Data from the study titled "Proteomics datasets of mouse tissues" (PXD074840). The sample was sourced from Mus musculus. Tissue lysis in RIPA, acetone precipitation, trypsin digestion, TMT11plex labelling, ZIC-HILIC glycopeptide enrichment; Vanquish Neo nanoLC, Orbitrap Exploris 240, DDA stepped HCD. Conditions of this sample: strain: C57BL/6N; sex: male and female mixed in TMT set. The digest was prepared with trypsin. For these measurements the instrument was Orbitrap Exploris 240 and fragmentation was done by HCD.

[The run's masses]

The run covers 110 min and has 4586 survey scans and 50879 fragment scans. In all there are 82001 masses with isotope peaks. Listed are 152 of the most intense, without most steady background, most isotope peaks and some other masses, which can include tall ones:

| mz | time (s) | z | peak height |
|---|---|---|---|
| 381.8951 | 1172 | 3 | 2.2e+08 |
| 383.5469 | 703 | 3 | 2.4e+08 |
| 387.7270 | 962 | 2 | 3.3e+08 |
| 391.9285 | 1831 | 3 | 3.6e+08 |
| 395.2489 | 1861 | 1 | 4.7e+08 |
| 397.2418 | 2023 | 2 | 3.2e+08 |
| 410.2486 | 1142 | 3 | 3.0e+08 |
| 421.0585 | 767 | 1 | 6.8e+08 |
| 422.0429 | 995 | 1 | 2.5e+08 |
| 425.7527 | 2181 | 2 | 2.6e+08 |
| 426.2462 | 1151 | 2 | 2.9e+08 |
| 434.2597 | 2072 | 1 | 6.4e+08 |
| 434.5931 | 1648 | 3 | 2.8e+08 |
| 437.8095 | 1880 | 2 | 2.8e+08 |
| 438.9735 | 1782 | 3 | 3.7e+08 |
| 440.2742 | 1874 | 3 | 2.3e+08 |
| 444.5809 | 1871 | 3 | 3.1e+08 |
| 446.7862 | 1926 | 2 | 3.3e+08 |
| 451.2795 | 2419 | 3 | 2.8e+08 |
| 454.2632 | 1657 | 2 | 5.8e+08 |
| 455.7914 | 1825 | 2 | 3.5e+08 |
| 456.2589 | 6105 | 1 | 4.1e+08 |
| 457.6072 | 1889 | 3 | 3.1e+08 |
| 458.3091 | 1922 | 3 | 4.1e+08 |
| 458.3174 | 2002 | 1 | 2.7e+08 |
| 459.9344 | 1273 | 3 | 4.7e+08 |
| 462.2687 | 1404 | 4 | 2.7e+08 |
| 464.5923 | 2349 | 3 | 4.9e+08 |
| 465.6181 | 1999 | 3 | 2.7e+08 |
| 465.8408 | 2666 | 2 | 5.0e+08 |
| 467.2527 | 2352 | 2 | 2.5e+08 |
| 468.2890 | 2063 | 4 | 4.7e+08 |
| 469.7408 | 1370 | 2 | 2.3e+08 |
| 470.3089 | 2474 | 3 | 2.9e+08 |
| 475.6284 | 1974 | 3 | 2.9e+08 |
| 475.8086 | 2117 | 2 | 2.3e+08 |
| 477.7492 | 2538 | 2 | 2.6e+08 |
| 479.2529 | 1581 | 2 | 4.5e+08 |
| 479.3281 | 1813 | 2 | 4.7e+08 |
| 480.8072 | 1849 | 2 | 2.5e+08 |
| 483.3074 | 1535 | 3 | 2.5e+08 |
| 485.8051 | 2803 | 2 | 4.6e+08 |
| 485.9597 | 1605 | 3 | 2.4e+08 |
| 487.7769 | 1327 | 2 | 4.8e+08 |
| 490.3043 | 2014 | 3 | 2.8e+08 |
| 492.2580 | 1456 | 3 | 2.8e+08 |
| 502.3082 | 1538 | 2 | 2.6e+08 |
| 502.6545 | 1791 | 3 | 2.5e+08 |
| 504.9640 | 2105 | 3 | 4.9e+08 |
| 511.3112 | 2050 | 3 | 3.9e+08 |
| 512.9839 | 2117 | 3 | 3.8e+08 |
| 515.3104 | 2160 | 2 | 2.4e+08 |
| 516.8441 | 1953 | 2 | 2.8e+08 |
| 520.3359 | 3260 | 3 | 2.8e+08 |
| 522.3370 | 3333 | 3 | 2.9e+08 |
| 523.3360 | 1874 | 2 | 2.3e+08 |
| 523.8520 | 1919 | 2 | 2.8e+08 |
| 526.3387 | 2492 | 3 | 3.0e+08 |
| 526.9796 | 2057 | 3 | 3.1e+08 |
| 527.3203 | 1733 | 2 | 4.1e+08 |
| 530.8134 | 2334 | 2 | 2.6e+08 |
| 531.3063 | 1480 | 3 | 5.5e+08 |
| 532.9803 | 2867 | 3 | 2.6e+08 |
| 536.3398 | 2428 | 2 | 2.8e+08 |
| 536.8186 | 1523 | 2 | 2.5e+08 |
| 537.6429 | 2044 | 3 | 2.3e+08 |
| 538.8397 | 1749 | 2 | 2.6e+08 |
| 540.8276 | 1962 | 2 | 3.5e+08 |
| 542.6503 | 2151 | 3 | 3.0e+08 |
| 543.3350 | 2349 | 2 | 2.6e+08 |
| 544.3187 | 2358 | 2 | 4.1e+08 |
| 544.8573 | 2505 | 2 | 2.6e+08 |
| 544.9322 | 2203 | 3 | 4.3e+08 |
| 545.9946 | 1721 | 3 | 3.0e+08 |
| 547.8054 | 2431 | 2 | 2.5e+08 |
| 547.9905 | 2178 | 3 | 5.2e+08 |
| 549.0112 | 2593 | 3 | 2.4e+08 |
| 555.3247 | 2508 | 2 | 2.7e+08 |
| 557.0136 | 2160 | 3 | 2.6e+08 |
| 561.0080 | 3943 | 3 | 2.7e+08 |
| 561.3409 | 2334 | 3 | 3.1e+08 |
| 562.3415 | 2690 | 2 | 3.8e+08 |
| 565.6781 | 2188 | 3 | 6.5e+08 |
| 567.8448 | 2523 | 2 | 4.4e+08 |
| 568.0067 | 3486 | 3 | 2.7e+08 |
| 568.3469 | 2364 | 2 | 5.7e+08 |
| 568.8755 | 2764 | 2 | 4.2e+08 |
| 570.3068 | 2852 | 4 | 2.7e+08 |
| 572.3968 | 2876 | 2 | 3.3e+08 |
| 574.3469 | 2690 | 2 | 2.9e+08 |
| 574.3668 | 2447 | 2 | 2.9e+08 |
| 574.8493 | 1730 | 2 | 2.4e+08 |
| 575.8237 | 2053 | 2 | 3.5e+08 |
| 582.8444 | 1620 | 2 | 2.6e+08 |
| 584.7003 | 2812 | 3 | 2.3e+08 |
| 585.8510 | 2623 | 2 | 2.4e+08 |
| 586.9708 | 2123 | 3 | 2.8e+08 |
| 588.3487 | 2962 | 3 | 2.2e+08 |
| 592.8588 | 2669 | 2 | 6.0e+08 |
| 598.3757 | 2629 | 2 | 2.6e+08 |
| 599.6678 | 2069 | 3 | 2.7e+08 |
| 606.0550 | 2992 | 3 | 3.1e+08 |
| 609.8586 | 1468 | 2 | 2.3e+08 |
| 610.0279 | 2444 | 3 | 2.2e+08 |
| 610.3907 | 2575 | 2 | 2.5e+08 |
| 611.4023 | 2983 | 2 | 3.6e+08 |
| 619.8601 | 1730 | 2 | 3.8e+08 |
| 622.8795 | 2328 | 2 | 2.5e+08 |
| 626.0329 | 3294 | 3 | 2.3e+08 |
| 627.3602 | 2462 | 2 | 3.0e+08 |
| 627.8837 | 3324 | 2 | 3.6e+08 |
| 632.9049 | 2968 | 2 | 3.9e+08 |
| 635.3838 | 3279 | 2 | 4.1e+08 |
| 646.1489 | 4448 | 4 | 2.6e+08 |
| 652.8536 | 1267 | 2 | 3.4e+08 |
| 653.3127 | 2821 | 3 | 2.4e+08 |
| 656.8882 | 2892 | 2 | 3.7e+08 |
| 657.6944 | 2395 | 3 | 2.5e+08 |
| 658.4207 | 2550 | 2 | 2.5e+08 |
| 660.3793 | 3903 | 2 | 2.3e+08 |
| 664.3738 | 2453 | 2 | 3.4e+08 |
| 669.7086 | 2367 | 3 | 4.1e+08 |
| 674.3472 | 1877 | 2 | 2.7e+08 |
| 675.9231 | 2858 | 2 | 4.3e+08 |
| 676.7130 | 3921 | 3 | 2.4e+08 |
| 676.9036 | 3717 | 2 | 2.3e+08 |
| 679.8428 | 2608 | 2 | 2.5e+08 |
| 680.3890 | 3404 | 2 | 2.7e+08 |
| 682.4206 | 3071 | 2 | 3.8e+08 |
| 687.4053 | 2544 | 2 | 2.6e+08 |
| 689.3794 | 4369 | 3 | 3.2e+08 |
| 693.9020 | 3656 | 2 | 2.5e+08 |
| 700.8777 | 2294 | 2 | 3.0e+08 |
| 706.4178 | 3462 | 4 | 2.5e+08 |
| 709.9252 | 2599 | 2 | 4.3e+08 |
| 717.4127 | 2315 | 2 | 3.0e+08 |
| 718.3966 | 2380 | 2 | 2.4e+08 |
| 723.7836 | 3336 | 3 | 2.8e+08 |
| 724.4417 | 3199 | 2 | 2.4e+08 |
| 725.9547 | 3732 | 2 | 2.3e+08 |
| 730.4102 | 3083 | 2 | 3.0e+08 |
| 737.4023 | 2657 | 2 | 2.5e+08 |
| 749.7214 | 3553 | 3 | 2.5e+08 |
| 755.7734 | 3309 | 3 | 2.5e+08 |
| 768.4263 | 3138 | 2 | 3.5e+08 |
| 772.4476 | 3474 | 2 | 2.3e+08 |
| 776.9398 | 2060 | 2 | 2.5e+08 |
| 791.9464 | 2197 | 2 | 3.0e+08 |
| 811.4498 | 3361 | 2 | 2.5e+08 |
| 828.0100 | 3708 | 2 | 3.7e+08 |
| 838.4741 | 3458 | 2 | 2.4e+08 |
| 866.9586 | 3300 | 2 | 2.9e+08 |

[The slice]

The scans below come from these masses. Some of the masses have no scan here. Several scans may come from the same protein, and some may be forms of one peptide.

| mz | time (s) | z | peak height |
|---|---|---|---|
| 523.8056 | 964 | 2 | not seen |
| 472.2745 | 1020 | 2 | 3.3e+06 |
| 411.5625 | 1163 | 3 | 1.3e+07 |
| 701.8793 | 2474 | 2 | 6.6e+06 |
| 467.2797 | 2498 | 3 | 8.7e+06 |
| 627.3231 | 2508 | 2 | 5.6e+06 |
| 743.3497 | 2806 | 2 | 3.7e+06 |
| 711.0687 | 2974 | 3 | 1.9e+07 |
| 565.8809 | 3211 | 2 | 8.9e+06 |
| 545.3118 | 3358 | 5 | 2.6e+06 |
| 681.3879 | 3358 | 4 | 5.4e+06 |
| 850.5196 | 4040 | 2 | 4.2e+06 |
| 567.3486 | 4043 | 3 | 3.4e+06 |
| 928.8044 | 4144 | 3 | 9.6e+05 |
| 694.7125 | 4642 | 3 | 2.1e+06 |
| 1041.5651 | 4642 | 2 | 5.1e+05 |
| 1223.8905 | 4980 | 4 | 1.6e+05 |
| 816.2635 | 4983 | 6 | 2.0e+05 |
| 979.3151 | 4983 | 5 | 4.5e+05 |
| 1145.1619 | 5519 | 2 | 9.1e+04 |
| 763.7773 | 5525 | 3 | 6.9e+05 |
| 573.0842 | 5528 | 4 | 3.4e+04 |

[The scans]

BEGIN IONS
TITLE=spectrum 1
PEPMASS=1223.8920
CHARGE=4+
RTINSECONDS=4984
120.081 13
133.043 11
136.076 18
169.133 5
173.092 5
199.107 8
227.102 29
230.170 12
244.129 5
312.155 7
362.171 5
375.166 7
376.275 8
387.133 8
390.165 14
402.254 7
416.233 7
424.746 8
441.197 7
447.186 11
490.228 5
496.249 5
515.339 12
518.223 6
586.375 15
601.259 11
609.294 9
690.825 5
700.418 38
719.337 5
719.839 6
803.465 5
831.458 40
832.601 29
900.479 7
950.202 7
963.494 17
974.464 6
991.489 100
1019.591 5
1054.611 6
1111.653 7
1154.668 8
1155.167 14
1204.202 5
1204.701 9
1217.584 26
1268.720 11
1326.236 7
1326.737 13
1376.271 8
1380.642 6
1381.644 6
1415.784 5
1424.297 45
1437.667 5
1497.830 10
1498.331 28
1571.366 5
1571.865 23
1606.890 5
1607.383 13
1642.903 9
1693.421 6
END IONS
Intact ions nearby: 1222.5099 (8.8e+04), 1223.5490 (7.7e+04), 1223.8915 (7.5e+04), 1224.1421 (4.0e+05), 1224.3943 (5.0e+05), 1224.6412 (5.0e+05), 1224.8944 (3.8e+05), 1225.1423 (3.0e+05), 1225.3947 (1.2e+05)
Peak labels: 376.275 (y(1)); 832.601 (y(3)); 1054.611 (y(14) 2+); 1154.668 (y(16) 2+); 1204.202 (y(17) 2+); 1268.720 (y(18) 2+); 1326.236 (y(19) 2+); 1424.297 (y(21) 2+); 1497.830 (y(22) 2+); 1571.366 (y(23) 2+); 1606.890 (y(24) 2+); 402.254 (b(2)); 515.339 (b(3)); 586.375 (b(4)); 700.418 (b(5)); 831.458 (b(6)); 991.489 (b(7)); 1217.584 (b(9)); 1380.642 (b(10)); 1437.667 (b(11)); 1415.784 (y(21)-NH3 2+); 974.464 (b(7)-NH3); 803.465 (a(6)); 963.494 (a(7)); 173.092 (AT internal); 199.107 (PE-CO internal); 227.102 (PE internal); 244.129 (ATA internal); 312.155 (PVD internal); 387.133 (C(cam)PE internal); 390.165 (PEY internal); 441.197 (PVDE internal); 447.186 (PEYG internal); 518.223 (PEYGA internal); 120.081 (imm F); 133.043 (imm C(cam)); 136.076 (imm Y); 230.170 (cleaved tag); 1155.167 (y(16) 2+ M+1); 1204.701 (y(17) 2+ M+1); 1326.737 (y(19) 2+ M+1); 1381.644 (b(10) M+1); 1498.331 (y(22) 2+ M+1); 1607.383 (y(24) 2+ M+1)
Possible sequences: {"(tmt)-ATIANMC(cam)PEYGATAAFFPVDEVSIAYLLQTGREEDK(tmt)VK(tmt)": "99%"}
From: Cytoplasmic aconitate hydratase (Aco1, P28271)

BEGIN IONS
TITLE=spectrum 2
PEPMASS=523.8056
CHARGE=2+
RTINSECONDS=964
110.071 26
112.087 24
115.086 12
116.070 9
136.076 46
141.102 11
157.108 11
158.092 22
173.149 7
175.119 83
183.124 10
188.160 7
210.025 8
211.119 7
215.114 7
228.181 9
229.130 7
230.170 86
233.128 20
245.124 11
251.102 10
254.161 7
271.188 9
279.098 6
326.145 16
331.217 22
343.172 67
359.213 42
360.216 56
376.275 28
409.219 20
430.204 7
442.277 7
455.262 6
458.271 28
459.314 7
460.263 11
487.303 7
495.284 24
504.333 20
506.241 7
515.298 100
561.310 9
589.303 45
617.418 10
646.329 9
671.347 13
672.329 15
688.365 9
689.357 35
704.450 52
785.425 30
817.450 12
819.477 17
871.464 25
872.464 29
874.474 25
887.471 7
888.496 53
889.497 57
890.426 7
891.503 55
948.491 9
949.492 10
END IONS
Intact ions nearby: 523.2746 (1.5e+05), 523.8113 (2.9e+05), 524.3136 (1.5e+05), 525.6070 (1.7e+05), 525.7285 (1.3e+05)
Peak labels: 376.275 (y(1)); 504.333 (y(2)); 617.418 (y(3)); 704.450 (y(4)); 819.477 (y(5)); 343.172 (b(3)); 430.204 (b(4)); 671.347 (b(6)); 487.303 (y(2)-NH3); 211.119 (b(2)-NH3); 326.145 (b(3)-NH3); 515.298 (p-NH3 2+); 112.087 (imm R-NH3); 230.170 (cleaved tag)
Possible sequences: {"RADSLQK(tmt)": "90%"}
From: Cytoplasmic aconitate hydratase (Aco1, P28271)

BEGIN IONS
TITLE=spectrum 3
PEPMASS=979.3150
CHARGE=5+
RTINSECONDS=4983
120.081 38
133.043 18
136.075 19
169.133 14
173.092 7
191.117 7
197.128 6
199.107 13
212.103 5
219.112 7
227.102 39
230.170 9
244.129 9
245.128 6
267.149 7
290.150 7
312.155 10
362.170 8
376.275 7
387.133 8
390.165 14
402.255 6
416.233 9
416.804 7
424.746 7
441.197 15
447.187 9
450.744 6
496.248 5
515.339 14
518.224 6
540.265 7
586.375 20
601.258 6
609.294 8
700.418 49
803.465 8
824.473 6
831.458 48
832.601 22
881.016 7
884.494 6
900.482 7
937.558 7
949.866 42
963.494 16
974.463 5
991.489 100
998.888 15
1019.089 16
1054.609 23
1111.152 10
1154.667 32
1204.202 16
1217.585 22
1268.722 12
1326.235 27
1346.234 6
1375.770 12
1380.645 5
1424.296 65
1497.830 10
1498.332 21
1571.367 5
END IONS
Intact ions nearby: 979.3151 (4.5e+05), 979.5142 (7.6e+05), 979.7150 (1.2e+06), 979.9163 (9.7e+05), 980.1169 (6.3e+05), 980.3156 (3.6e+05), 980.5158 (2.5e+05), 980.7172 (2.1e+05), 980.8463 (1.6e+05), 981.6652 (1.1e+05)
The same neutral mass as scan 1, at another charge and at about the same time. The peaks in common include that scan's y(14) 2+, y(16) 2+, y(17) 2+, y(18) 2+, y(19) 2+, y(21) 2+, y(22) 2+ and y(23) 2+.
Peak labels: 376.275 (y(1)); 832.601 (y(3)); 416.804 (y(3) 2+); 824.473 (y(10) 2+); 881.016 (y(11) 2+); 937.558 (y(12) 2+); 1019.089 (y(13) 2+); 1054.609 (y(14) 2+); 1111.152 (y(15) 2+); 1154.667 (y(16) 2+); 1204.202 (y(17) 2+); 1268.722 (y(18) 2+); 1326.235 (y(19) 2+); 884.494 (y(19) 3+); 1375.770 (y(20) 2+); 1424.296 (y(21) 2+); 949.866 (y(21) 3+); 1497.830 (y(22) 2+); 998.888 (y(22) 3+); 1571.367 (y(23) 2+); 402.255 (b(2)); 515.339 (b(3)); 586.375 (b(4)); 700.418 (b(5)); 831.458 (b(6)); 991.489 (b(7)); 1217.585 (b(9)); 1380.645 (b(10)); 974.463 (b(7)-NH3); 803.465 (a(6)); 963.494 (a(7)); 169.133 (PV-CO internal); 173.092 (AT internal); 191.117 (AF-CO internal); 197.128 (PV internal); 199.107 (PE-CO internal); 219.112 (AF internal); 227.102 (PE internal); 244.129 (ATA internal); 245.128 (FP internal); 290.150 (AAF internal); 312.155 (PVD internal); 387.133 (C(cam)PE internal); 390.165 (PEY internal); 441.197 (PVDE internal); 447.187 (PEYG internal); 518.224 (PEYGA internal); 540.265 (PVDEV internal); 120.081 (imm F); 133.043 (imm C(cam)); 136.075 (imm Y); 230.170 (cleaved tag); 1498.332 (y(22) 2+ M+1)
Possible sequences: {"(tmt)-ATIANMC(cam)PEYGATAAFFPVDEVSIAYLLQTGREEDK(tmt)VK(tmt)": "99%"}
From: Cytoplasmic aconitate hydratase (Aco1, P28271)

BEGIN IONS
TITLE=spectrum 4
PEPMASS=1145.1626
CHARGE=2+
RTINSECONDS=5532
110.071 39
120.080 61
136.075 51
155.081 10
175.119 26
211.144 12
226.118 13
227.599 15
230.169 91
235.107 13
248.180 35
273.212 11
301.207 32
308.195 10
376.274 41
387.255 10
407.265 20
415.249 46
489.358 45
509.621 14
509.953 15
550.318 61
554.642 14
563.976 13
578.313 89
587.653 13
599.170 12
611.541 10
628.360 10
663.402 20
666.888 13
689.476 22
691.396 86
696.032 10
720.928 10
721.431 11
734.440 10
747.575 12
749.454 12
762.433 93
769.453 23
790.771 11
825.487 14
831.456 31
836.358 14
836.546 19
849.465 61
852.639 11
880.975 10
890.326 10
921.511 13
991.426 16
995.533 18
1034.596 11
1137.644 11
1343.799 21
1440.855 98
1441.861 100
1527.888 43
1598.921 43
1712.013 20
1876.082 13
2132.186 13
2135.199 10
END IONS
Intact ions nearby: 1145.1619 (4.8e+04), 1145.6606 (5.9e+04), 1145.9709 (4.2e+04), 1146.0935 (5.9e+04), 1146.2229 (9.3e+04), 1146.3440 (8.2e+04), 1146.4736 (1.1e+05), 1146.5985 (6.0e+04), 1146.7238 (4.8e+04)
Peak labels: 175.119 (y(1)); 921.511 (y(9)); 1034.596 (y(10)); 1343.799 (y(13)); 1440.855 (y(14)); 720.928 (y(14) 2+); 1527.888 (y(15)); 1598.921 (y(16)); 1712.013 (y(17)); 301.207 (b(1)); 415.249 (b(2)); 578.313 (b(3)); 691.396 (b(4)); 762.433 (b(5)); 849.465 (b(6)); 663.402 (y(13)-H2O 2+); 831.456 (b(6)-H2O); 273.212 (a(1)); 387.255 (a(2)); 550.318 (a(3)); 734.440 (a(5)); 211.144 (PL internal); 235.107 (AY internal); 308.195 (PPL internal); 407.265 (PPLV internal); 136.075 (imm Y); 230.169 (cleaved tag); 721.431 (y(14) 2+ M+1); 1441.861 (y(14) M+1)
Possible sequences: {"(tmt)-ANYLASPPLVIAYAIAGTVR": "99%"}
From: Cytoplasmic aconitate hydratase (Aco1, P28271)

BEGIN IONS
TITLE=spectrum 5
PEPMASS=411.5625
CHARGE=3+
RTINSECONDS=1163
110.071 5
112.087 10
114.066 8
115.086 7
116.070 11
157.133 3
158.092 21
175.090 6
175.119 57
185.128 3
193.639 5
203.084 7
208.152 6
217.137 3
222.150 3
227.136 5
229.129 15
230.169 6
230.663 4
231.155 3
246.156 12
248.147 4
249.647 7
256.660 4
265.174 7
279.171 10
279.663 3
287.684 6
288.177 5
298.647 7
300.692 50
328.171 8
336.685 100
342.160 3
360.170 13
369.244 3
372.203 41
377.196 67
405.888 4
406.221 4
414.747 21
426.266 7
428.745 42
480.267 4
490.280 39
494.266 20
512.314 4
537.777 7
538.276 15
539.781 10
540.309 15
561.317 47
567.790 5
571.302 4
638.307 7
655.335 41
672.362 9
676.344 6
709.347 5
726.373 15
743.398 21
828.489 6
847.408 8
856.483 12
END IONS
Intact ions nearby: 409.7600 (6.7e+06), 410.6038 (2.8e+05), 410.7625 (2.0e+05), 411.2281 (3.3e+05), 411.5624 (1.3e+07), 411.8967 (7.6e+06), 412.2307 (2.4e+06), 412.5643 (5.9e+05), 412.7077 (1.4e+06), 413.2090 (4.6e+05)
Peak labels: 175.119 (y(1)); 246.156 (y(2)); 377.196 (y(3)); 490.280 (y(4)); 561.317 (y(5)); 676.344 (y(6)); 847.408 (y(8)); 193.639 (b(1) 2+); 222.150 (b(2) 2+); 279.171 (b(3) 2+); 672.362 (b(4)); 336.685 (b(4) 2+); 743.398 (b(5)); 372.203 (b(5) 2+); 856.483 (b(6)); 428.745 (b(6) 2+); 494.266 (b(7) 2+); 158.092 (y(1)-NH3); 229.129 (y(2)-NH3); 360.170 (y(3)-NH3); 426.266 (b(2)-NH3); 540.309 (b(3)-NH3); 655.335 (b(4)-NH3); 328.171 (b(4)-NH3 2+); 726.373 (b(5)-NH3); 828.489 (a(6)); 405.888 (p-NH3 3+); 157.133 (AI-CO internal); 175.090 (MA-CO internal); 185.128 (AI internal); 203.084 (MA internal); 112.087 (imm R-NH3); 230.169 (cleaved tag); 406.221 (p-NH3 3+ M+1)
Possible sequences: {"(tmt)-RGNDAIMAR": "99%"}
From: Cytoplasmic aconitate hydratase (Aco1, P28271)

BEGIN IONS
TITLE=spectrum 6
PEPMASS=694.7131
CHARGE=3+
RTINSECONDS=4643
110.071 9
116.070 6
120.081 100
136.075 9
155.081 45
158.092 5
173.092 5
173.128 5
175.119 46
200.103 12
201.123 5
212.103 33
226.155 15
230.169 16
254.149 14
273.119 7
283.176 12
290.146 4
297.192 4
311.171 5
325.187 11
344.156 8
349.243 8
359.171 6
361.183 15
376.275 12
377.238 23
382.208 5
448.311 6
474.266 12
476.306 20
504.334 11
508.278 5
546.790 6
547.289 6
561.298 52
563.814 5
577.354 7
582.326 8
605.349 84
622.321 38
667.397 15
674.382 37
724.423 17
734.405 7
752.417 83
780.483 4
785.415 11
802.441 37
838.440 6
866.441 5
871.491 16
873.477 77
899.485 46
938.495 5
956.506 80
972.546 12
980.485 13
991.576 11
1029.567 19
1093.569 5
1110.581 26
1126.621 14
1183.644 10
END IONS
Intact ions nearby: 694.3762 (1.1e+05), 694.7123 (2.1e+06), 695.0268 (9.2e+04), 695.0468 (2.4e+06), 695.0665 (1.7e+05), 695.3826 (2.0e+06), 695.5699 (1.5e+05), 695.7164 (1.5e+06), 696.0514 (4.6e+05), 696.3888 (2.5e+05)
Peak labels: 175.119 (y(1)); 290.146 (y(2)); 361.183 (y(3)); 474.266 (y(4)); 561.298 (y(5)); 674.382 (y(6)); 802.441 (y(7)); 873.477 (y(8)); 972.546 (y(9)); 1029.567 (y(10)); 1126.621 (y(11)); 563.814 (y(11) 2+); 1183.644 (y(12)); 377.238 (b(1)); 476.306 (b(2)); 605.349 (b(3)); 752.417 (b(4)); 899.485 (b(5)); 956.506 (b(6)); 1110.581 (b(8)); 158.092 (y(1)-NH3); 273.119 (y(2)-NH3); 344.156 (y(3)-NH3); 785.415 (y(7)-NH3); 734.405 (b(4)-H2O); 938.495 (b(6)-H2O); 349.243 (a(1)); 448.311 (a(2)); 577.354 (a(3)); 724.423 (a(4)); 871.491 (a(5)); 155.081 (GP internal); 173.128 (LS-CO internal); 200.103 (AQ internal); 201.123 (LS internal); 212.103 (GPG internal); 254.149 (PGV internal); 311.171 (GPGV internal); 325.187 (PGVA internal); 359.171 (FGPG internal); 120.081 (imm F); 230.169 (cleaved tag)
Possible sequences: {"(tmt)-FVEFFGPGVAQLSIADR": "99%"}
From: Cytoplasmic aconitate hydratase (Aco1, P28271)

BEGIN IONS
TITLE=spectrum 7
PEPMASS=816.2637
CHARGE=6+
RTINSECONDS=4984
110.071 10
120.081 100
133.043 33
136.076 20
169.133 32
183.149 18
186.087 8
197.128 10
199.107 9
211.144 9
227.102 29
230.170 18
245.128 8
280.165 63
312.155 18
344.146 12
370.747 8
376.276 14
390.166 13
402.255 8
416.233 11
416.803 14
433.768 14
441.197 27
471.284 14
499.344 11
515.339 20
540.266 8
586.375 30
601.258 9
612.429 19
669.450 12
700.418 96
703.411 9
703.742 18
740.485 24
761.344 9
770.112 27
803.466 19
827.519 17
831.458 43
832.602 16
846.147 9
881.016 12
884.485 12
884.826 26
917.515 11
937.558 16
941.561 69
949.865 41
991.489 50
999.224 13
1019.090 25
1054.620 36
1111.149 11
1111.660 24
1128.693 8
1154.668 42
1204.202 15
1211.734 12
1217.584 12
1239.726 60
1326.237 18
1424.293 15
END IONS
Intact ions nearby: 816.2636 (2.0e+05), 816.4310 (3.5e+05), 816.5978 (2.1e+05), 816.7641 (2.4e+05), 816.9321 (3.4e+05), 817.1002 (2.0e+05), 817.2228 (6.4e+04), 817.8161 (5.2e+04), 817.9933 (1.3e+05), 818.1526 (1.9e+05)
The same neutral mass as scan 3, at another charge and at about the same time. Recurring here: scan 3's y(13) 2+, y(15) 2+, y(16) 2+, y(17) 2+, y(19) 2+, y(19) 3+, y(21) 2+ and y(21) 3+.
Peak labels: 376.276 (y(1)); 832.602 (y(3)); 416.803 (y(3) 2+); 881.016 (y(11) 2+); 937.558 (y(12) 2+); 1019.090 (y(13) 2+); 703.411 (y(14) 3+); 1111.149 (y(15) 2+); 1154.668 (y(16) 2+); 770.112 (y(16) 3+); 1204.202 (y(17) 2+); 846.147 (y(18) 3+); 1326.237 (y(19) 2+); 884.485 (y(19) 3+); 917.515 (y(20) 3+); 1424.293 (y(21) 2+); 949.865 (y(21) 3+); 402.255 (b(2)); 515.339 (b(3)); 586.375 (b(4)); 700.418 (b(5)); 831.458 (b(6)); 991.489 (b(7)); 1217.584 (b(9)); 803.466 (a(6)); 169.133 (PV-CO internal); 186.087 (AN internal); 197.128 (PV internal); 199.107 (PE-CO internal); 227.102 (PE internal); 245.128 (FP internal); 312.155 (PVD internal); 344.146 (VDE internal); 390.166 (PEY internal); 441.197 (PVDE internal); 540.266 (PVDEV internal); 120.081 (imm F); 133.043 (imm C(cam)); 136.076 (imm Y); 230.170 (cleaved tag); 703.742 (y(14) 3+ M+1); 884.826 (y(19) 3+ M+1); 1111.660 (y(15) 2+ M+1)
Possible sequences: {"(tmt)-ATIANMC(cam)PEYGATAAFFPVDEVSIAYLLQTGREEDK(tmt)VK(tmt)": "99%"}
From: Cytoplasmic aconitate hydratase (Aco1, P28271)

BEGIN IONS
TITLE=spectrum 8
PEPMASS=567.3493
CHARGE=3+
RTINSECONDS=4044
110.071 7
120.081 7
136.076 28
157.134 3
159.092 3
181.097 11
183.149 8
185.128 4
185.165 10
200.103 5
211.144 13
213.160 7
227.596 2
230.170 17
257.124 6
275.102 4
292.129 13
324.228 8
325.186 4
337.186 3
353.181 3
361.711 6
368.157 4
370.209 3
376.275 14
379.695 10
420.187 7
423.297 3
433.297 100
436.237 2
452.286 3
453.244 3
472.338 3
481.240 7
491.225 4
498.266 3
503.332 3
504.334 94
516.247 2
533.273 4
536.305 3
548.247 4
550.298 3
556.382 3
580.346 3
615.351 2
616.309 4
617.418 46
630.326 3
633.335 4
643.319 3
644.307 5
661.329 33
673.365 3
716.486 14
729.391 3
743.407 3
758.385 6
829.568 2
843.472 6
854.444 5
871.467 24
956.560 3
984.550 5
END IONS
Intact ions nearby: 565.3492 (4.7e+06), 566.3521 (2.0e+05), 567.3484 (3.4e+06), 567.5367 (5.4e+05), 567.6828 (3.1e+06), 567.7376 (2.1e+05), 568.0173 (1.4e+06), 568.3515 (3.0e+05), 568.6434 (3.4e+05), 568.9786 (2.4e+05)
Peak labels: 376.275 (y(1)); 433.297 (y(2)); 504.334 (y(3)); 617.418 (y(4)); 716.486 (y(5)); 829.568 (y(6)); 292.129 (b(2)); 420.187 (b(3)); 491.225 (b(4)); 548.247 (b(5)); 661.329 (b(6)); 758.385 (b(7)); 871.467 (b(8)); 984.550 (b(9)); 275.102 (b(2)-NH3); 643.319 (b(6)-H2O); 644.307 (b(6)-NH3); 854.444 (b(8)-NH3); 633.335 (a(6)); 843.472 (a(8)); 956.560 (a(9)); 157.134 (LA-CO internal); 183.149 (LP-CO internal); 185.128 (LA internal); 185.165 (IV-CO internal); 200.103 (QA internal); 211.144 (LP internal); 213.160 (IV internal); 257.124 (QQ internal); 324.228 (LPL internal); 370.209 (QAGL internal); 423.297 (PLIV internal); 136.076 (imm Y); 230.170 (cleaved tag)
Possible sequences: {"YQQAGLPLIVLAGK(tmt)": "99%"}
From: Cytoplasmic aconitate hydratase (Aco1, P28271)

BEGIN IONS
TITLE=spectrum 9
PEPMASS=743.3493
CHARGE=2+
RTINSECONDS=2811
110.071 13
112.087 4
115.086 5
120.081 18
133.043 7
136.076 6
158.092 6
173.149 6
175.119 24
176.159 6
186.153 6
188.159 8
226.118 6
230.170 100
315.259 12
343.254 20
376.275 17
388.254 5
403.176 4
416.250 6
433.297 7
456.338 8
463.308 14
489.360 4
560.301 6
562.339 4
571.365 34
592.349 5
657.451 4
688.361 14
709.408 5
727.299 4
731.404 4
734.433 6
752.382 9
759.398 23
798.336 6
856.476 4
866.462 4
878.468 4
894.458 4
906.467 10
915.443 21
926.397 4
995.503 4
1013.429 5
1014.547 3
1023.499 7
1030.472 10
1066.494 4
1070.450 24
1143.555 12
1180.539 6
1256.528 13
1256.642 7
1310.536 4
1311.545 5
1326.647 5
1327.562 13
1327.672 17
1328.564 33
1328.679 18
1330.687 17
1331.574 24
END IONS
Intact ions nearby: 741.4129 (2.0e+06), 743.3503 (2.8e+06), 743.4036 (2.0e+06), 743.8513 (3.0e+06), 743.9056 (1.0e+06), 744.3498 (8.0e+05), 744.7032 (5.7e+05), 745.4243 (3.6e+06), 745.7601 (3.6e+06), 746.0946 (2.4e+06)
Peak labels: 175.119 (y(1)); 727.299 (y(5)); 798.336 (y(6)); 926.397 (y(7)); 1013.429 (y(8)); 1070.450 (y(9)); 416.250 (b(1)); 560.301 (b(3)); 688.361 (b(4)); 759.398 (b(5)); 906.467 (b(6)); 1066.494 (b(7)); 1180.539 (b(8)); 158.092 (y(1)-NH3); 403.176 (y(3)-NH3); 388.254 (a(1)); 731.404 (a(5)); 878.468 (a(6)); 112.087 (imm R-NH3); 120.081 (imm F); 133.043 (imm C(cam)); 230.170 (cleaved tag)
Possible sequences: {"(tmt)-WGSQAFC(cam)NMR": "99%"}
From: Cytoplasmic aconitate hydratase (Aco1, P28271)

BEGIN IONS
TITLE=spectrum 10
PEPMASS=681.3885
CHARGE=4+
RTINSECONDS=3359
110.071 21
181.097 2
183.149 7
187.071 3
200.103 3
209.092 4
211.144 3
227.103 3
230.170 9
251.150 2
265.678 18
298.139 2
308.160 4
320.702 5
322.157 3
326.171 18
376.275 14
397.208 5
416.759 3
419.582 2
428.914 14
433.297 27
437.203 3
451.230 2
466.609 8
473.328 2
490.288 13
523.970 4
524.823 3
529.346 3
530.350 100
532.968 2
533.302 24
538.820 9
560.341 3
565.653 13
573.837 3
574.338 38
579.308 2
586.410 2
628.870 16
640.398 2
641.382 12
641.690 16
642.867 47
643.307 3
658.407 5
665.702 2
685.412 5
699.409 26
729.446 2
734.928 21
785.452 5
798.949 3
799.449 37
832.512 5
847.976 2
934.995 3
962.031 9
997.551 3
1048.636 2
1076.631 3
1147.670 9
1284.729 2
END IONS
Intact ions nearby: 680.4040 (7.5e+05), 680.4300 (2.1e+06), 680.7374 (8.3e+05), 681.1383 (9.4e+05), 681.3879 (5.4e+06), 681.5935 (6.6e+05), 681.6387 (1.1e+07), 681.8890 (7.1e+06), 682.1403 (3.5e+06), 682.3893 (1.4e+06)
Peak labels: 376.275 (y(1)); 433.297 (y(2)); 530.350 (y(3)); 265.678 (y(3) 2+); 658.407 (y(4)); 729.446 (y(5)); 832.512 (b(3)); 416.759 (b(3) 2+); 1076.631 (b(5)); 538.820 (b(5) 2+); 1147.670 (b(6)); 574.338 (b(6) 2+); 1284.729 (b(7)); 642.867 (b(7) 2+); 428.914 (b(7) 3+); 699.409 (b(8) 2+); 466.609 (b(8) 3+); 734.928 (b(9) 2+); 490.288 (b(9) 3+); 799.449 (b(10) 2+); 533.302 (b(10) 3+); 847.976 (b(11) 2+); 565.653 (b(11) 3+); 962.031 (b(13) 2+); 641.690 (b(13) 3+); 997.551 (b(14) 2+); 640.398 (y(4)-H2O); 641.382 (y(4)-NH3); 1048.636 (a(5)); 183.149 (PL-CO internal); 187.071 (DA internal); 200.103 (AQ internal); 209.092 (EP-H2O internal); 211.144 (PL internal); 227.103 (EP internal); 251.150 (HL internal); 298.139 (AEP internal); 326.171 (PLD internal); 397.208 (PLDA internal); 451.230 (HLAE internal); 110.071 (imm H); 230.170 (cleaved tag)
Possible sequences: {"(tmt)-MK(tmt)NPFAHLAEPLDAAQPGK(tmt)": "99%"}
From: Cytoplasmic aconitate hydratase (Aco1, P28271)

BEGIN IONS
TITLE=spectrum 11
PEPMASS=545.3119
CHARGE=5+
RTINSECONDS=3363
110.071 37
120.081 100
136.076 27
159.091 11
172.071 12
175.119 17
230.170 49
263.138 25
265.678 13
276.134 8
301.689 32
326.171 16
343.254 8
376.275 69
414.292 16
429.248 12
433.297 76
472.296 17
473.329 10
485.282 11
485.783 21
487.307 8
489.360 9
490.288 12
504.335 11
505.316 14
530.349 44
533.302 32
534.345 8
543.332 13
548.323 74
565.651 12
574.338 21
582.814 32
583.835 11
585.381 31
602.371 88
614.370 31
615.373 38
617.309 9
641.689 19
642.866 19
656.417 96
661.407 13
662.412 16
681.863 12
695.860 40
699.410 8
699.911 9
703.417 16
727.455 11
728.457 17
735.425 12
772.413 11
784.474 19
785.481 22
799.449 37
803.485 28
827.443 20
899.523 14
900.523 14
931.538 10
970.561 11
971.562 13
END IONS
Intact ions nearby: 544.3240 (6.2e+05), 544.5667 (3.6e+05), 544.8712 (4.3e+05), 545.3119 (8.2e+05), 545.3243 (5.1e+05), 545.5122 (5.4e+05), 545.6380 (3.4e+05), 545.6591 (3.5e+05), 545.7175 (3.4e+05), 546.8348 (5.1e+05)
Same neutral mass as scan 10, in a different charge state and at about the same time. Recurring here: that scan's b(10) 2+, b(10) 3+, b(11) 3+, b(13) 3+, y(1), y(2), y(3) and y(3) 2+.
Peak labels: 376.275 (y(1)); 433.297 (y(2)); 530.349 (y(3)); 265.678 (y(3) 2+); 574.338 (b(6) 2+); 642.866 (b(7) 2+); 699.410 (b(8) 2+); 490.288 (b(9) 3+); 799.449 (b(10) 2+); 533.302 (b(10) 3+); 565.651 (b(11) 3+); 641.689 (b(13) 3+); 326.171 (PLD internal); 110.071 (imm H); 120.081 (imm F); 230.170 (cleaved tag); 699.911 (b(8) 2+ M+1)
Possible sequences: {"(tmt)-MK(tmt)NPFAHLAEPLDAAQPGK(tmt)": "99%"}
From: Cytoplasmic aconitate hydratase (Aco1, P28271)
Probable co-eluting peptide: (tmt)-VVDALGNAIDGK(tmt) (3+), giving 543.332 (b(3)); 548.323 (y(3)); 614.370 (b(4)); 661.407 (y(4)); 727.455 (b(5)); 784.474 (b(6))

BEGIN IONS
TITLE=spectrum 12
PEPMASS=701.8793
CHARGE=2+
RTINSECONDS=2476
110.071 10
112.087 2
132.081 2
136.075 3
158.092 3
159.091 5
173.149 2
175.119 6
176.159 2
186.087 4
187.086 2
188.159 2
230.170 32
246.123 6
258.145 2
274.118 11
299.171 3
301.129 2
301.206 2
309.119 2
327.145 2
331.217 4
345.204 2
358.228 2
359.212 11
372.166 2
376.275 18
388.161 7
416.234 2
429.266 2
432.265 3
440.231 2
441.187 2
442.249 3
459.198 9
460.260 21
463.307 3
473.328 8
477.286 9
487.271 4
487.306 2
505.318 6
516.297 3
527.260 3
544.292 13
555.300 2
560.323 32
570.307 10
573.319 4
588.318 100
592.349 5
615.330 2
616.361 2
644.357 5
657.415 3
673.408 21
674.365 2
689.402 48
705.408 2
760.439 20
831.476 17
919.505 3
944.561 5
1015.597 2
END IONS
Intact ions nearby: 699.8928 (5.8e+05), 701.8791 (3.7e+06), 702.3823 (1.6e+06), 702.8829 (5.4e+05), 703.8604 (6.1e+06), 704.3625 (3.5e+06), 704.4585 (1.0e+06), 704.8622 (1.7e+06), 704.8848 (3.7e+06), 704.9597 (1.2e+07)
Peak labels: 376.275 (y(1)); 505.318 (y(2)); 592.349 (y(3)); 689.402 (y(4)); 760.439 (y(5)); 831.476 (y(6)); 944.561 (y(7)); 1015.597 (y(8)); 274.118 (b(2)); 388.161 (b(3)); 459.198 (b(4)); 487.306 (y(2)-H2O); 441.187 (b(4)-H2O); 246.123 (a(2)); 299.171 (NAL internal); 372.166 (WNA internal); 159.091 (imm W); 230.170 (cleaved tag)
Possible sequences: {"SWNALAAPSEK(tmt)": "99%"}
From: Cytoplasmic aconitate hydratase (Aco1, P28271)

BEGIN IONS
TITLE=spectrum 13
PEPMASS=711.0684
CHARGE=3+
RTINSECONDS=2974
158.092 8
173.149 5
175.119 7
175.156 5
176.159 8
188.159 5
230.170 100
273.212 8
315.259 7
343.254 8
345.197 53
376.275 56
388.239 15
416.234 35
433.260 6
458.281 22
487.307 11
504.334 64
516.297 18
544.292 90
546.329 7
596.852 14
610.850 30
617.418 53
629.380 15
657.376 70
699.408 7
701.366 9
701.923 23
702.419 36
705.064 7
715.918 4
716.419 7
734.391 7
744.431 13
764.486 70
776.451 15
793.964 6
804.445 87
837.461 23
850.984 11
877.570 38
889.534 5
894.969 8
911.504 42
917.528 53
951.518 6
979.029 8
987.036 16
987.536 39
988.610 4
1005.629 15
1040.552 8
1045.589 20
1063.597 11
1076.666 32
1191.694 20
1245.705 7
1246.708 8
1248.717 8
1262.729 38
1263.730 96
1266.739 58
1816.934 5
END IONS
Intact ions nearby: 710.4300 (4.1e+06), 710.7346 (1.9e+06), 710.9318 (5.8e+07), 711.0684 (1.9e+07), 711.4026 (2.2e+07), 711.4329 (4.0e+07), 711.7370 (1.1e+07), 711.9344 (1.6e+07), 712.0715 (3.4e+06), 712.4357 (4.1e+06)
Peak labels: 175.119 (y(1)); 701.366 (y(7)); 911.504 (y(9)); 1040.552 (y(10)); 699.408 (y(11) 2+); 837.461 (y(13) 2+); 894.969 (y(14) 2+); 343.254 (b(1)); 458.281 (b(2)); 734.391 (b(4)); 546.329 (b(5) 2+); 610.850 (b(6) 2+); 715.918 (b(8) 2+); 744.431 (b(9) 2+); 793.964 (b(10) 2+); 850.984 (b(11) 2+); 158.092 (y(1)-NH3); 315.259 (a(1)); 705.064 (p-H2O 3+); 230.170 (cleaved tag); 716.419 (b(8) 2+ M+1)
Possible sequences: {"(tmt)-IDFEK(tmt)EPLGVNAQGR": "99%"}
From: Cytoplasmic aconitate hydratase (Aco1, P28271)
Probable co-eluting peptide: (tmt)-DAQLFIQK(tmt) (2+), giving 376.275 (y(1)); 416.234 (b(2)); 504.334 (y(2)); 544.292 (b(3)); 617.418 (y(3)); 657.376 (b(4)); 764.486 (y(4)); 804.445 (b(5)); 877.570 (y(5)); 917.528 (b(6)); 1005.629 (y(6)); 1045.589 (b(7)); 1076.666 (y(7))

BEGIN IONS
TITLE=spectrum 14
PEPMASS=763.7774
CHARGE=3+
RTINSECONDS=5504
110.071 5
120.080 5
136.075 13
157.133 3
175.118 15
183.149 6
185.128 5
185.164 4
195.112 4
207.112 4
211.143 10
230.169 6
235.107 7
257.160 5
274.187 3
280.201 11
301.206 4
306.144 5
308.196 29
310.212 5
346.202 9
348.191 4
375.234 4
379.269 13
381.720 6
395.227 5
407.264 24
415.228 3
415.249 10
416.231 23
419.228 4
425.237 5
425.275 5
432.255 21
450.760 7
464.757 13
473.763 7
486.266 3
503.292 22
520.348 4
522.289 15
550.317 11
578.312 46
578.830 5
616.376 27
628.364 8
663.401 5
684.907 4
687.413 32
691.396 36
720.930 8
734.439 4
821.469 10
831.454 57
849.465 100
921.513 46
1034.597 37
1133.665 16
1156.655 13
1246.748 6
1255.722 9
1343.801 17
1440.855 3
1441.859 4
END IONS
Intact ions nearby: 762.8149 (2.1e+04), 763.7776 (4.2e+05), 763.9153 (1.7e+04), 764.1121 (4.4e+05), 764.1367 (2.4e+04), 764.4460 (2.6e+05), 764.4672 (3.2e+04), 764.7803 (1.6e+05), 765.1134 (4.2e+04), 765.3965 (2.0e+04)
Same neutral mass as scan 4, at another charge and at about the same time. The peaks in common include scan 4's b(4), b(6), y(1), y(9), y(10), y(13), y(14) and y(14) 2+.
Peak labels: 175.118 (y(1)); 274.187 (y(2)); 375.234 (y(3)); 432.255 (y(4)); 503.292 (y(5)); 616.376 (y(6)); 687.413 (y(7)); 921.513 (y(9)); 1034.597 (y(10)); 1133.665 (y(11)); 1246.748 (y(12)); 1343.801 (y(13)); 1440.855 (y(14)); 720.930 (y(14) 2+); 301.206 (b(1)); 415.249 (b(2)); 578.312 (b(3)); 691.396 (b(4)); 849.465 (b(6)); 1156.655 (b(9)); 1255.722 (b(10)); 257.160 (y(2)-NH3); 415.228 (y(4)-NH3); 486.266 (y(5)-NH3); 663.401 (y(13)-H2O 2+); 831.454 (b(6)-H2O); 550.317 (a(3)); 821.469 (a(6)); 157.133 (LA-CO internal); 183.149 (PL-CO internal); 185.128 (LA internal); 195.112 (PP internal); 207.112 (AY-CO internal); 211.143 (PL internal); 235.107 (AY internal); 306.144 (AYA internal); 308.196 (PPL internal); 310.212 (PLV internal); 348.191 (YLA internal); 395.227 (SPPL internal); 407.264 (PPLV internal); 419.228 (IAYA internal); 520.348 (PPLVI internal); 136.075 (imm Y); 230.169 (cleaved tag); 1441.859 (y(14) M+1)
Possible sequences: {"(tmt)-ANYLASPPLVIAYAIAGTVR": "99%"}
From: Cytoplasmic aconitate hydratase (Aco1, P28271)

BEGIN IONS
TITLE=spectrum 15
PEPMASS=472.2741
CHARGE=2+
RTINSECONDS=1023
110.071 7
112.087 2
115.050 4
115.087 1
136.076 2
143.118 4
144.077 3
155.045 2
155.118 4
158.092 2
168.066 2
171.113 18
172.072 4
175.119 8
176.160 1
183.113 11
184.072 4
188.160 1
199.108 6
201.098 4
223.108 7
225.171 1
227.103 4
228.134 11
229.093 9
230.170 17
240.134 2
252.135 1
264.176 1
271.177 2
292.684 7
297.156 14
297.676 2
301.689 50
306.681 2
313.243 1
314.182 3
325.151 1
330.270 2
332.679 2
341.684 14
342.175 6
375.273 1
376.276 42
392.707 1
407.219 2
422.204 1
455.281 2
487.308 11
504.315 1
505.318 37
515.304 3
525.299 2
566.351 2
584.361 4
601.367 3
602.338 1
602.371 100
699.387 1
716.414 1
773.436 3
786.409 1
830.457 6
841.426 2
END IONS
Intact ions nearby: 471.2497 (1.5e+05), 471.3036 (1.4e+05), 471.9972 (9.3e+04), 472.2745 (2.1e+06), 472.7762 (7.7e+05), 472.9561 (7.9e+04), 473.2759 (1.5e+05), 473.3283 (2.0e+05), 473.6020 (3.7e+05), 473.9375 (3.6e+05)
Peak labels: 376.276 (y(1)); 505.318 (y(2)); 602.371 (y(3)); 716.414 (y(4)); 773.436 (y(5)); 830.457 (y(6)); 171.113 (b(2)); 228.134 (b(3)); 342.175 (b(4)); 487.308 (y(2)-H2O); 584.361 (y(3)-H2O); 699.387 (y(4)-NH3); 407.219 (y(6)-NH3 2+); 325.151 (b(4)-NH3); 422.204 (b(5)-NH3); 143.118 (a(2)); 314.182 (a(4)); 115.050 (GG internal); 144.077 (GN-CO internal); 172.072 (GN internal); 199.108 (PE-CO internal); 227.103 (PE internal); 229.093 (GGN internal); 230.170 (cleaved tag)
Possible sequences: {"LGGNPEK(tmt)": "99%"}
From: Cytoplasmic aconitate hydratase (Aco1, P28271)

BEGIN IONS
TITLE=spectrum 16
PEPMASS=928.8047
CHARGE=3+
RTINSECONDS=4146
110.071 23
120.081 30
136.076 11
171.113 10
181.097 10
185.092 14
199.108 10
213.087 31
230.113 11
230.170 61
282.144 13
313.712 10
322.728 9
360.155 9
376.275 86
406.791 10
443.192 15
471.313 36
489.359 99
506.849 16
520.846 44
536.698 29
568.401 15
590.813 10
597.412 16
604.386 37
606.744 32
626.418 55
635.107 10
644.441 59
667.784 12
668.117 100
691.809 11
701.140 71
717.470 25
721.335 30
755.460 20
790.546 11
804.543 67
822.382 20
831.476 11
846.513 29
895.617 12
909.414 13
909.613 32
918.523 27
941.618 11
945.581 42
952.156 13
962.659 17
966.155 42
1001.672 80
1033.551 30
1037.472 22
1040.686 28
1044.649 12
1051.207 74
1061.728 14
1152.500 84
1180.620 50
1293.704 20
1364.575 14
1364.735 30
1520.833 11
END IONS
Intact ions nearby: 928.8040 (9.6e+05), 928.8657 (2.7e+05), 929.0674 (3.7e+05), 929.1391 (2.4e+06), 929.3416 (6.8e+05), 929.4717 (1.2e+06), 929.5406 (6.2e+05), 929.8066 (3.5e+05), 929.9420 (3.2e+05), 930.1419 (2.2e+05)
Peak labels: 376.275 (y(1)); 489.359 (y(2)); 604.386 (y(3)); 717.470 (y(4)); 846.513 (y(5)); 945.581 (y(6)); 1044.649 (y(7)); 721.335 (b(4)); 822.382 (b(5)); 909.414 (b(6)); 1037.472 (b(7)); 1152.500 (b(8)); 1364.575 (b(10)); 360.155 (PDF internal); 120.081 (imm F); 230.170 (cleaved tag)
Possible sequences: {"(tmt)-DFNDTSQDPDFTQVVELDLK(tmt)": "99%"}
From: Cytoplasmic aconitate hydratase (Aco1, P28271)

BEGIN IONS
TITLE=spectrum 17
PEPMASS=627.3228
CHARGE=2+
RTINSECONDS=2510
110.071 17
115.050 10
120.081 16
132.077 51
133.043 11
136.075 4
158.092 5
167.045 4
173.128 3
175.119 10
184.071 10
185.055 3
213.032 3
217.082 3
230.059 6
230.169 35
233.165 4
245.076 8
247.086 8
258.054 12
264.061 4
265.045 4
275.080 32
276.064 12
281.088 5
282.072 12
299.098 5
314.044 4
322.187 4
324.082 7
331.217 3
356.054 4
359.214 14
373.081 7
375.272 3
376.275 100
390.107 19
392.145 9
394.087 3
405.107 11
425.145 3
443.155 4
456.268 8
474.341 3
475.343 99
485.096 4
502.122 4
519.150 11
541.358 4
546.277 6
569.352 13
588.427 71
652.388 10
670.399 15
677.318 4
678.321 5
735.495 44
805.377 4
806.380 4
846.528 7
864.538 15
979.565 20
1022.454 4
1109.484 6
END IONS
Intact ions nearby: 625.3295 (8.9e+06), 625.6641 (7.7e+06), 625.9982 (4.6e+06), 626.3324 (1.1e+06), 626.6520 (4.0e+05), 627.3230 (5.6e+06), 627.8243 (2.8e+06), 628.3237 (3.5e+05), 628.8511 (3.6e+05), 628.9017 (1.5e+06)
Peak labels: 376.275 (y(1)); 475.343 (y(2)); 588.427 (y(3)); 735.495 (y(4)); 864.538 (y(5)); 979.565 (y(6)); 275.080 (b(2)); 390.107 (b(3)); 519.150 (b(4)); 846.528 (y(5)-H2O); 258.054 (b(2)-NH3); 373.081 (b(3)-NH3); 502.122 (b(4)-NH3); 247.086 (a(2)); 217.082 (DE-CO internal); 245.076 (DE internal); 276.064 (C(cam)D internal); 392.145 (DEF internal); 405.107 (C(cam)DE internal); 120.081 (imm F); 133.043 (imm C(cam)); 230.169 (cleaved tag)
Possible sequences: {"NC(cam)DEFLVK(tmt)": "99%"}
From: Cytoplasmic aconitate hydratase (Aco1, P28271)

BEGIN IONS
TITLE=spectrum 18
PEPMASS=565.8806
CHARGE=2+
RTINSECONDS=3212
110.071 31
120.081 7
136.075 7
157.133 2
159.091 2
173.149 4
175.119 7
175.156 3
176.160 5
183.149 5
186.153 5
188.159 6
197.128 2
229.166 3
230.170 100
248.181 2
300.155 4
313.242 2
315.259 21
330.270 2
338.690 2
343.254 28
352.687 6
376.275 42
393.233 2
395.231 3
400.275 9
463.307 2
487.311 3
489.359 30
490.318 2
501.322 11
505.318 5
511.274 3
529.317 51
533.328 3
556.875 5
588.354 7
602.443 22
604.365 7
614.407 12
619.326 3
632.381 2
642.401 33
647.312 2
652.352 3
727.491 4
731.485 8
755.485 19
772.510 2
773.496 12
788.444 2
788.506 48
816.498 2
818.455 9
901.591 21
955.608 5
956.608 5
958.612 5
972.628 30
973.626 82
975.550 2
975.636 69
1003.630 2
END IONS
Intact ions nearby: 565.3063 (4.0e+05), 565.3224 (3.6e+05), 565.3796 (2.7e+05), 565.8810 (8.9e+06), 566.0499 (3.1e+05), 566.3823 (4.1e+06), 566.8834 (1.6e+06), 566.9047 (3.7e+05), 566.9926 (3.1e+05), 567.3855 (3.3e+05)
Peak labels: no ion series assigned
Possible sequences: no confident match

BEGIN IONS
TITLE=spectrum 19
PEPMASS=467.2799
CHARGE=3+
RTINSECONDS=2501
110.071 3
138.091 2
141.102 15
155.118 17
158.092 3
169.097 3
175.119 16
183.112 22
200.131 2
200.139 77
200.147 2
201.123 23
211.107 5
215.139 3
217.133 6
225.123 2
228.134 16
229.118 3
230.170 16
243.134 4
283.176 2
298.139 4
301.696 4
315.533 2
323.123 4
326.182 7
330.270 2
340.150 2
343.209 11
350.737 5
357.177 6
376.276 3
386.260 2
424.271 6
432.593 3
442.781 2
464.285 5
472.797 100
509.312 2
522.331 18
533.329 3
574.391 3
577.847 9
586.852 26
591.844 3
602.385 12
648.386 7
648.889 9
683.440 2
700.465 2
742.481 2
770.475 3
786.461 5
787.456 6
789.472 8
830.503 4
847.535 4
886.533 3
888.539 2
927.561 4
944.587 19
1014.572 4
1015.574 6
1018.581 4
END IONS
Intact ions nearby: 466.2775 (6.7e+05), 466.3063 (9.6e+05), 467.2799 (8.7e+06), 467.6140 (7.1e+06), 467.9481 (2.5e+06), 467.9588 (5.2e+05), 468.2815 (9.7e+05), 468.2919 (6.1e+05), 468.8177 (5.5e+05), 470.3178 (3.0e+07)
Peak labels: 175.119 (y(1)); 343.209 (y(3)); 700.465 (y(4)); 350.737 (y(4) 2+); 847.535 (y(5)); 424.271 (y(5) 2+); 944.587 (y(6)); 472.797 (y(6) 2+); 522.331 (y(7) 2+); 586.852 (y(8) 2+); 228.134 (b(2)); 357.177 (b(3)); 577.847 (b(8) 2+); 158.092 (y(1)-NH3); 326.182 (y(3)-NH3); 683.440 (y(4)-NH3); 830.503 (y(5)-NH3); 927.561 (y(6)-NH3); 464.285 (y(6)-NH3 2+); 211.107 (b(2)-NH3); 340.150 (b(3)-NH3); 200.139 (a(2)); 141.102 (PA-CO internal); 169.097 (PA internal); 201.123 (EV-CO internal); 215.139 (IE-CO internal); 225.123 (IE-H2O internal); 229.118 (EV internal); 243.134 (IE internal); 602.385 (PFK(tmt) internal); 770.475 (PFK(tmt)PA internal); 230.170 (cleaved tag)
Possible sequences: {"NIEVPFK(tmt)PAR": "99%"}
From: Cytoplasmic aconitate hydratase (Aco1, P28271)

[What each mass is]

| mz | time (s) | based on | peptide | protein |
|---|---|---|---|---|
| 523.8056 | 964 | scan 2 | RADSLQK(tmt) | Aco1 |
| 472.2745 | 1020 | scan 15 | LGGNPEK(tmt) | Aco1 |
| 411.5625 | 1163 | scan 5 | (tmt)-RGNDAIMAR | Aco1 |
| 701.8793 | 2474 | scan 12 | SWNALAAPSEK(tmt) | Aco1 |
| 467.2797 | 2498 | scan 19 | NIEVPFK(tmt)PAR | Aco1 |
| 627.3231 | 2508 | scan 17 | NC(cam)DEFLVK(tmt) | Aco1 |
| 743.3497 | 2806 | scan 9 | (tmt)-WGSQAFC(cam)NMR | Aco1 |
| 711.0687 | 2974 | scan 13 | (tmt)-IDFEK(tmt)EPLGVNAQGR | Aco1 |
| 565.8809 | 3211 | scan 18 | unknown | - |
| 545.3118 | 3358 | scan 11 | (tmt)-MK(tmt)NPFAHLAEPLDAAQPGK(tmt) | Aco1 |
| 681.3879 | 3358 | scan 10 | (tmt)-MK(tmt)NPFAHLAEPLDAAQPGK(tmt) | Aco1 |
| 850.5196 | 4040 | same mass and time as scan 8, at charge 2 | YQQAGLPLIVLAGK(tmt) | Aco1 |
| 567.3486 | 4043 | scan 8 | YQQAGLPLIVLAGK(tmt) | Aco1 |
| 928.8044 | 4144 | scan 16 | (tmt)-DFNDTSQDPDFTQVVELDLK(tmt) | Aco1 |
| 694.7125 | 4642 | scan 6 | (tmt)-FVEFFGPGVAQLSIADR | Aco1 |
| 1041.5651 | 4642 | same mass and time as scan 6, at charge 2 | (tmt)-FVEFFGPGVAQLSIADR | Aco1 |
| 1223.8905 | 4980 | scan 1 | (tmt)-ATIANMC(cam)PEYGATAAFFPVDEVSIAYLLQTGREEDK(tmt)VK(tmt) | Aco1 |
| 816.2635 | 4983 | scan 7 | (tmt)-ATIANMC(cam)PEYGATAAFFPVDEVSIAYLLQTGREEDK(tmt)VK(tmt) | Aco1 |
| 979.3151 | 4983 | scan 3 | (tmt)-ATIANMC(cam)PEYGATAAFFPVDEVSIAYLLQTGREEDK(tmt)VK(tmt) | Aco1 |
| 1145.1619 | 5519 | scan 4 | (tmt)-ANYLASPPLVIAYAIAGTVR | Aco1 |
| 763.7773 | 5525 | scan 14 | (tmt)-ANYLASPPLVIAYAIAGTVR | Aco1 |
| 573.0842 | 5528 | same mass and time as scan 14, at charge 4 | (tmt)-ANYLASPPLVIAYAIAGTVR | Aco1 |

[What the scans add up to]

- Scans 1, 2, 3, 4, 5, 6, 7, 8, 9, 10, 11, 12, 13, 14, 15, 16, 17 and 19: 14 peptides of Cytoplasmic aconitate hydratase (Aco1, P28271). These scans cover residues 1-19, 49-56, 73-82, 107-113, 135-141, 159-168, 277-331, 345-364, 548-582, 622-632, 713-721 and 759-772 of its 889 residues.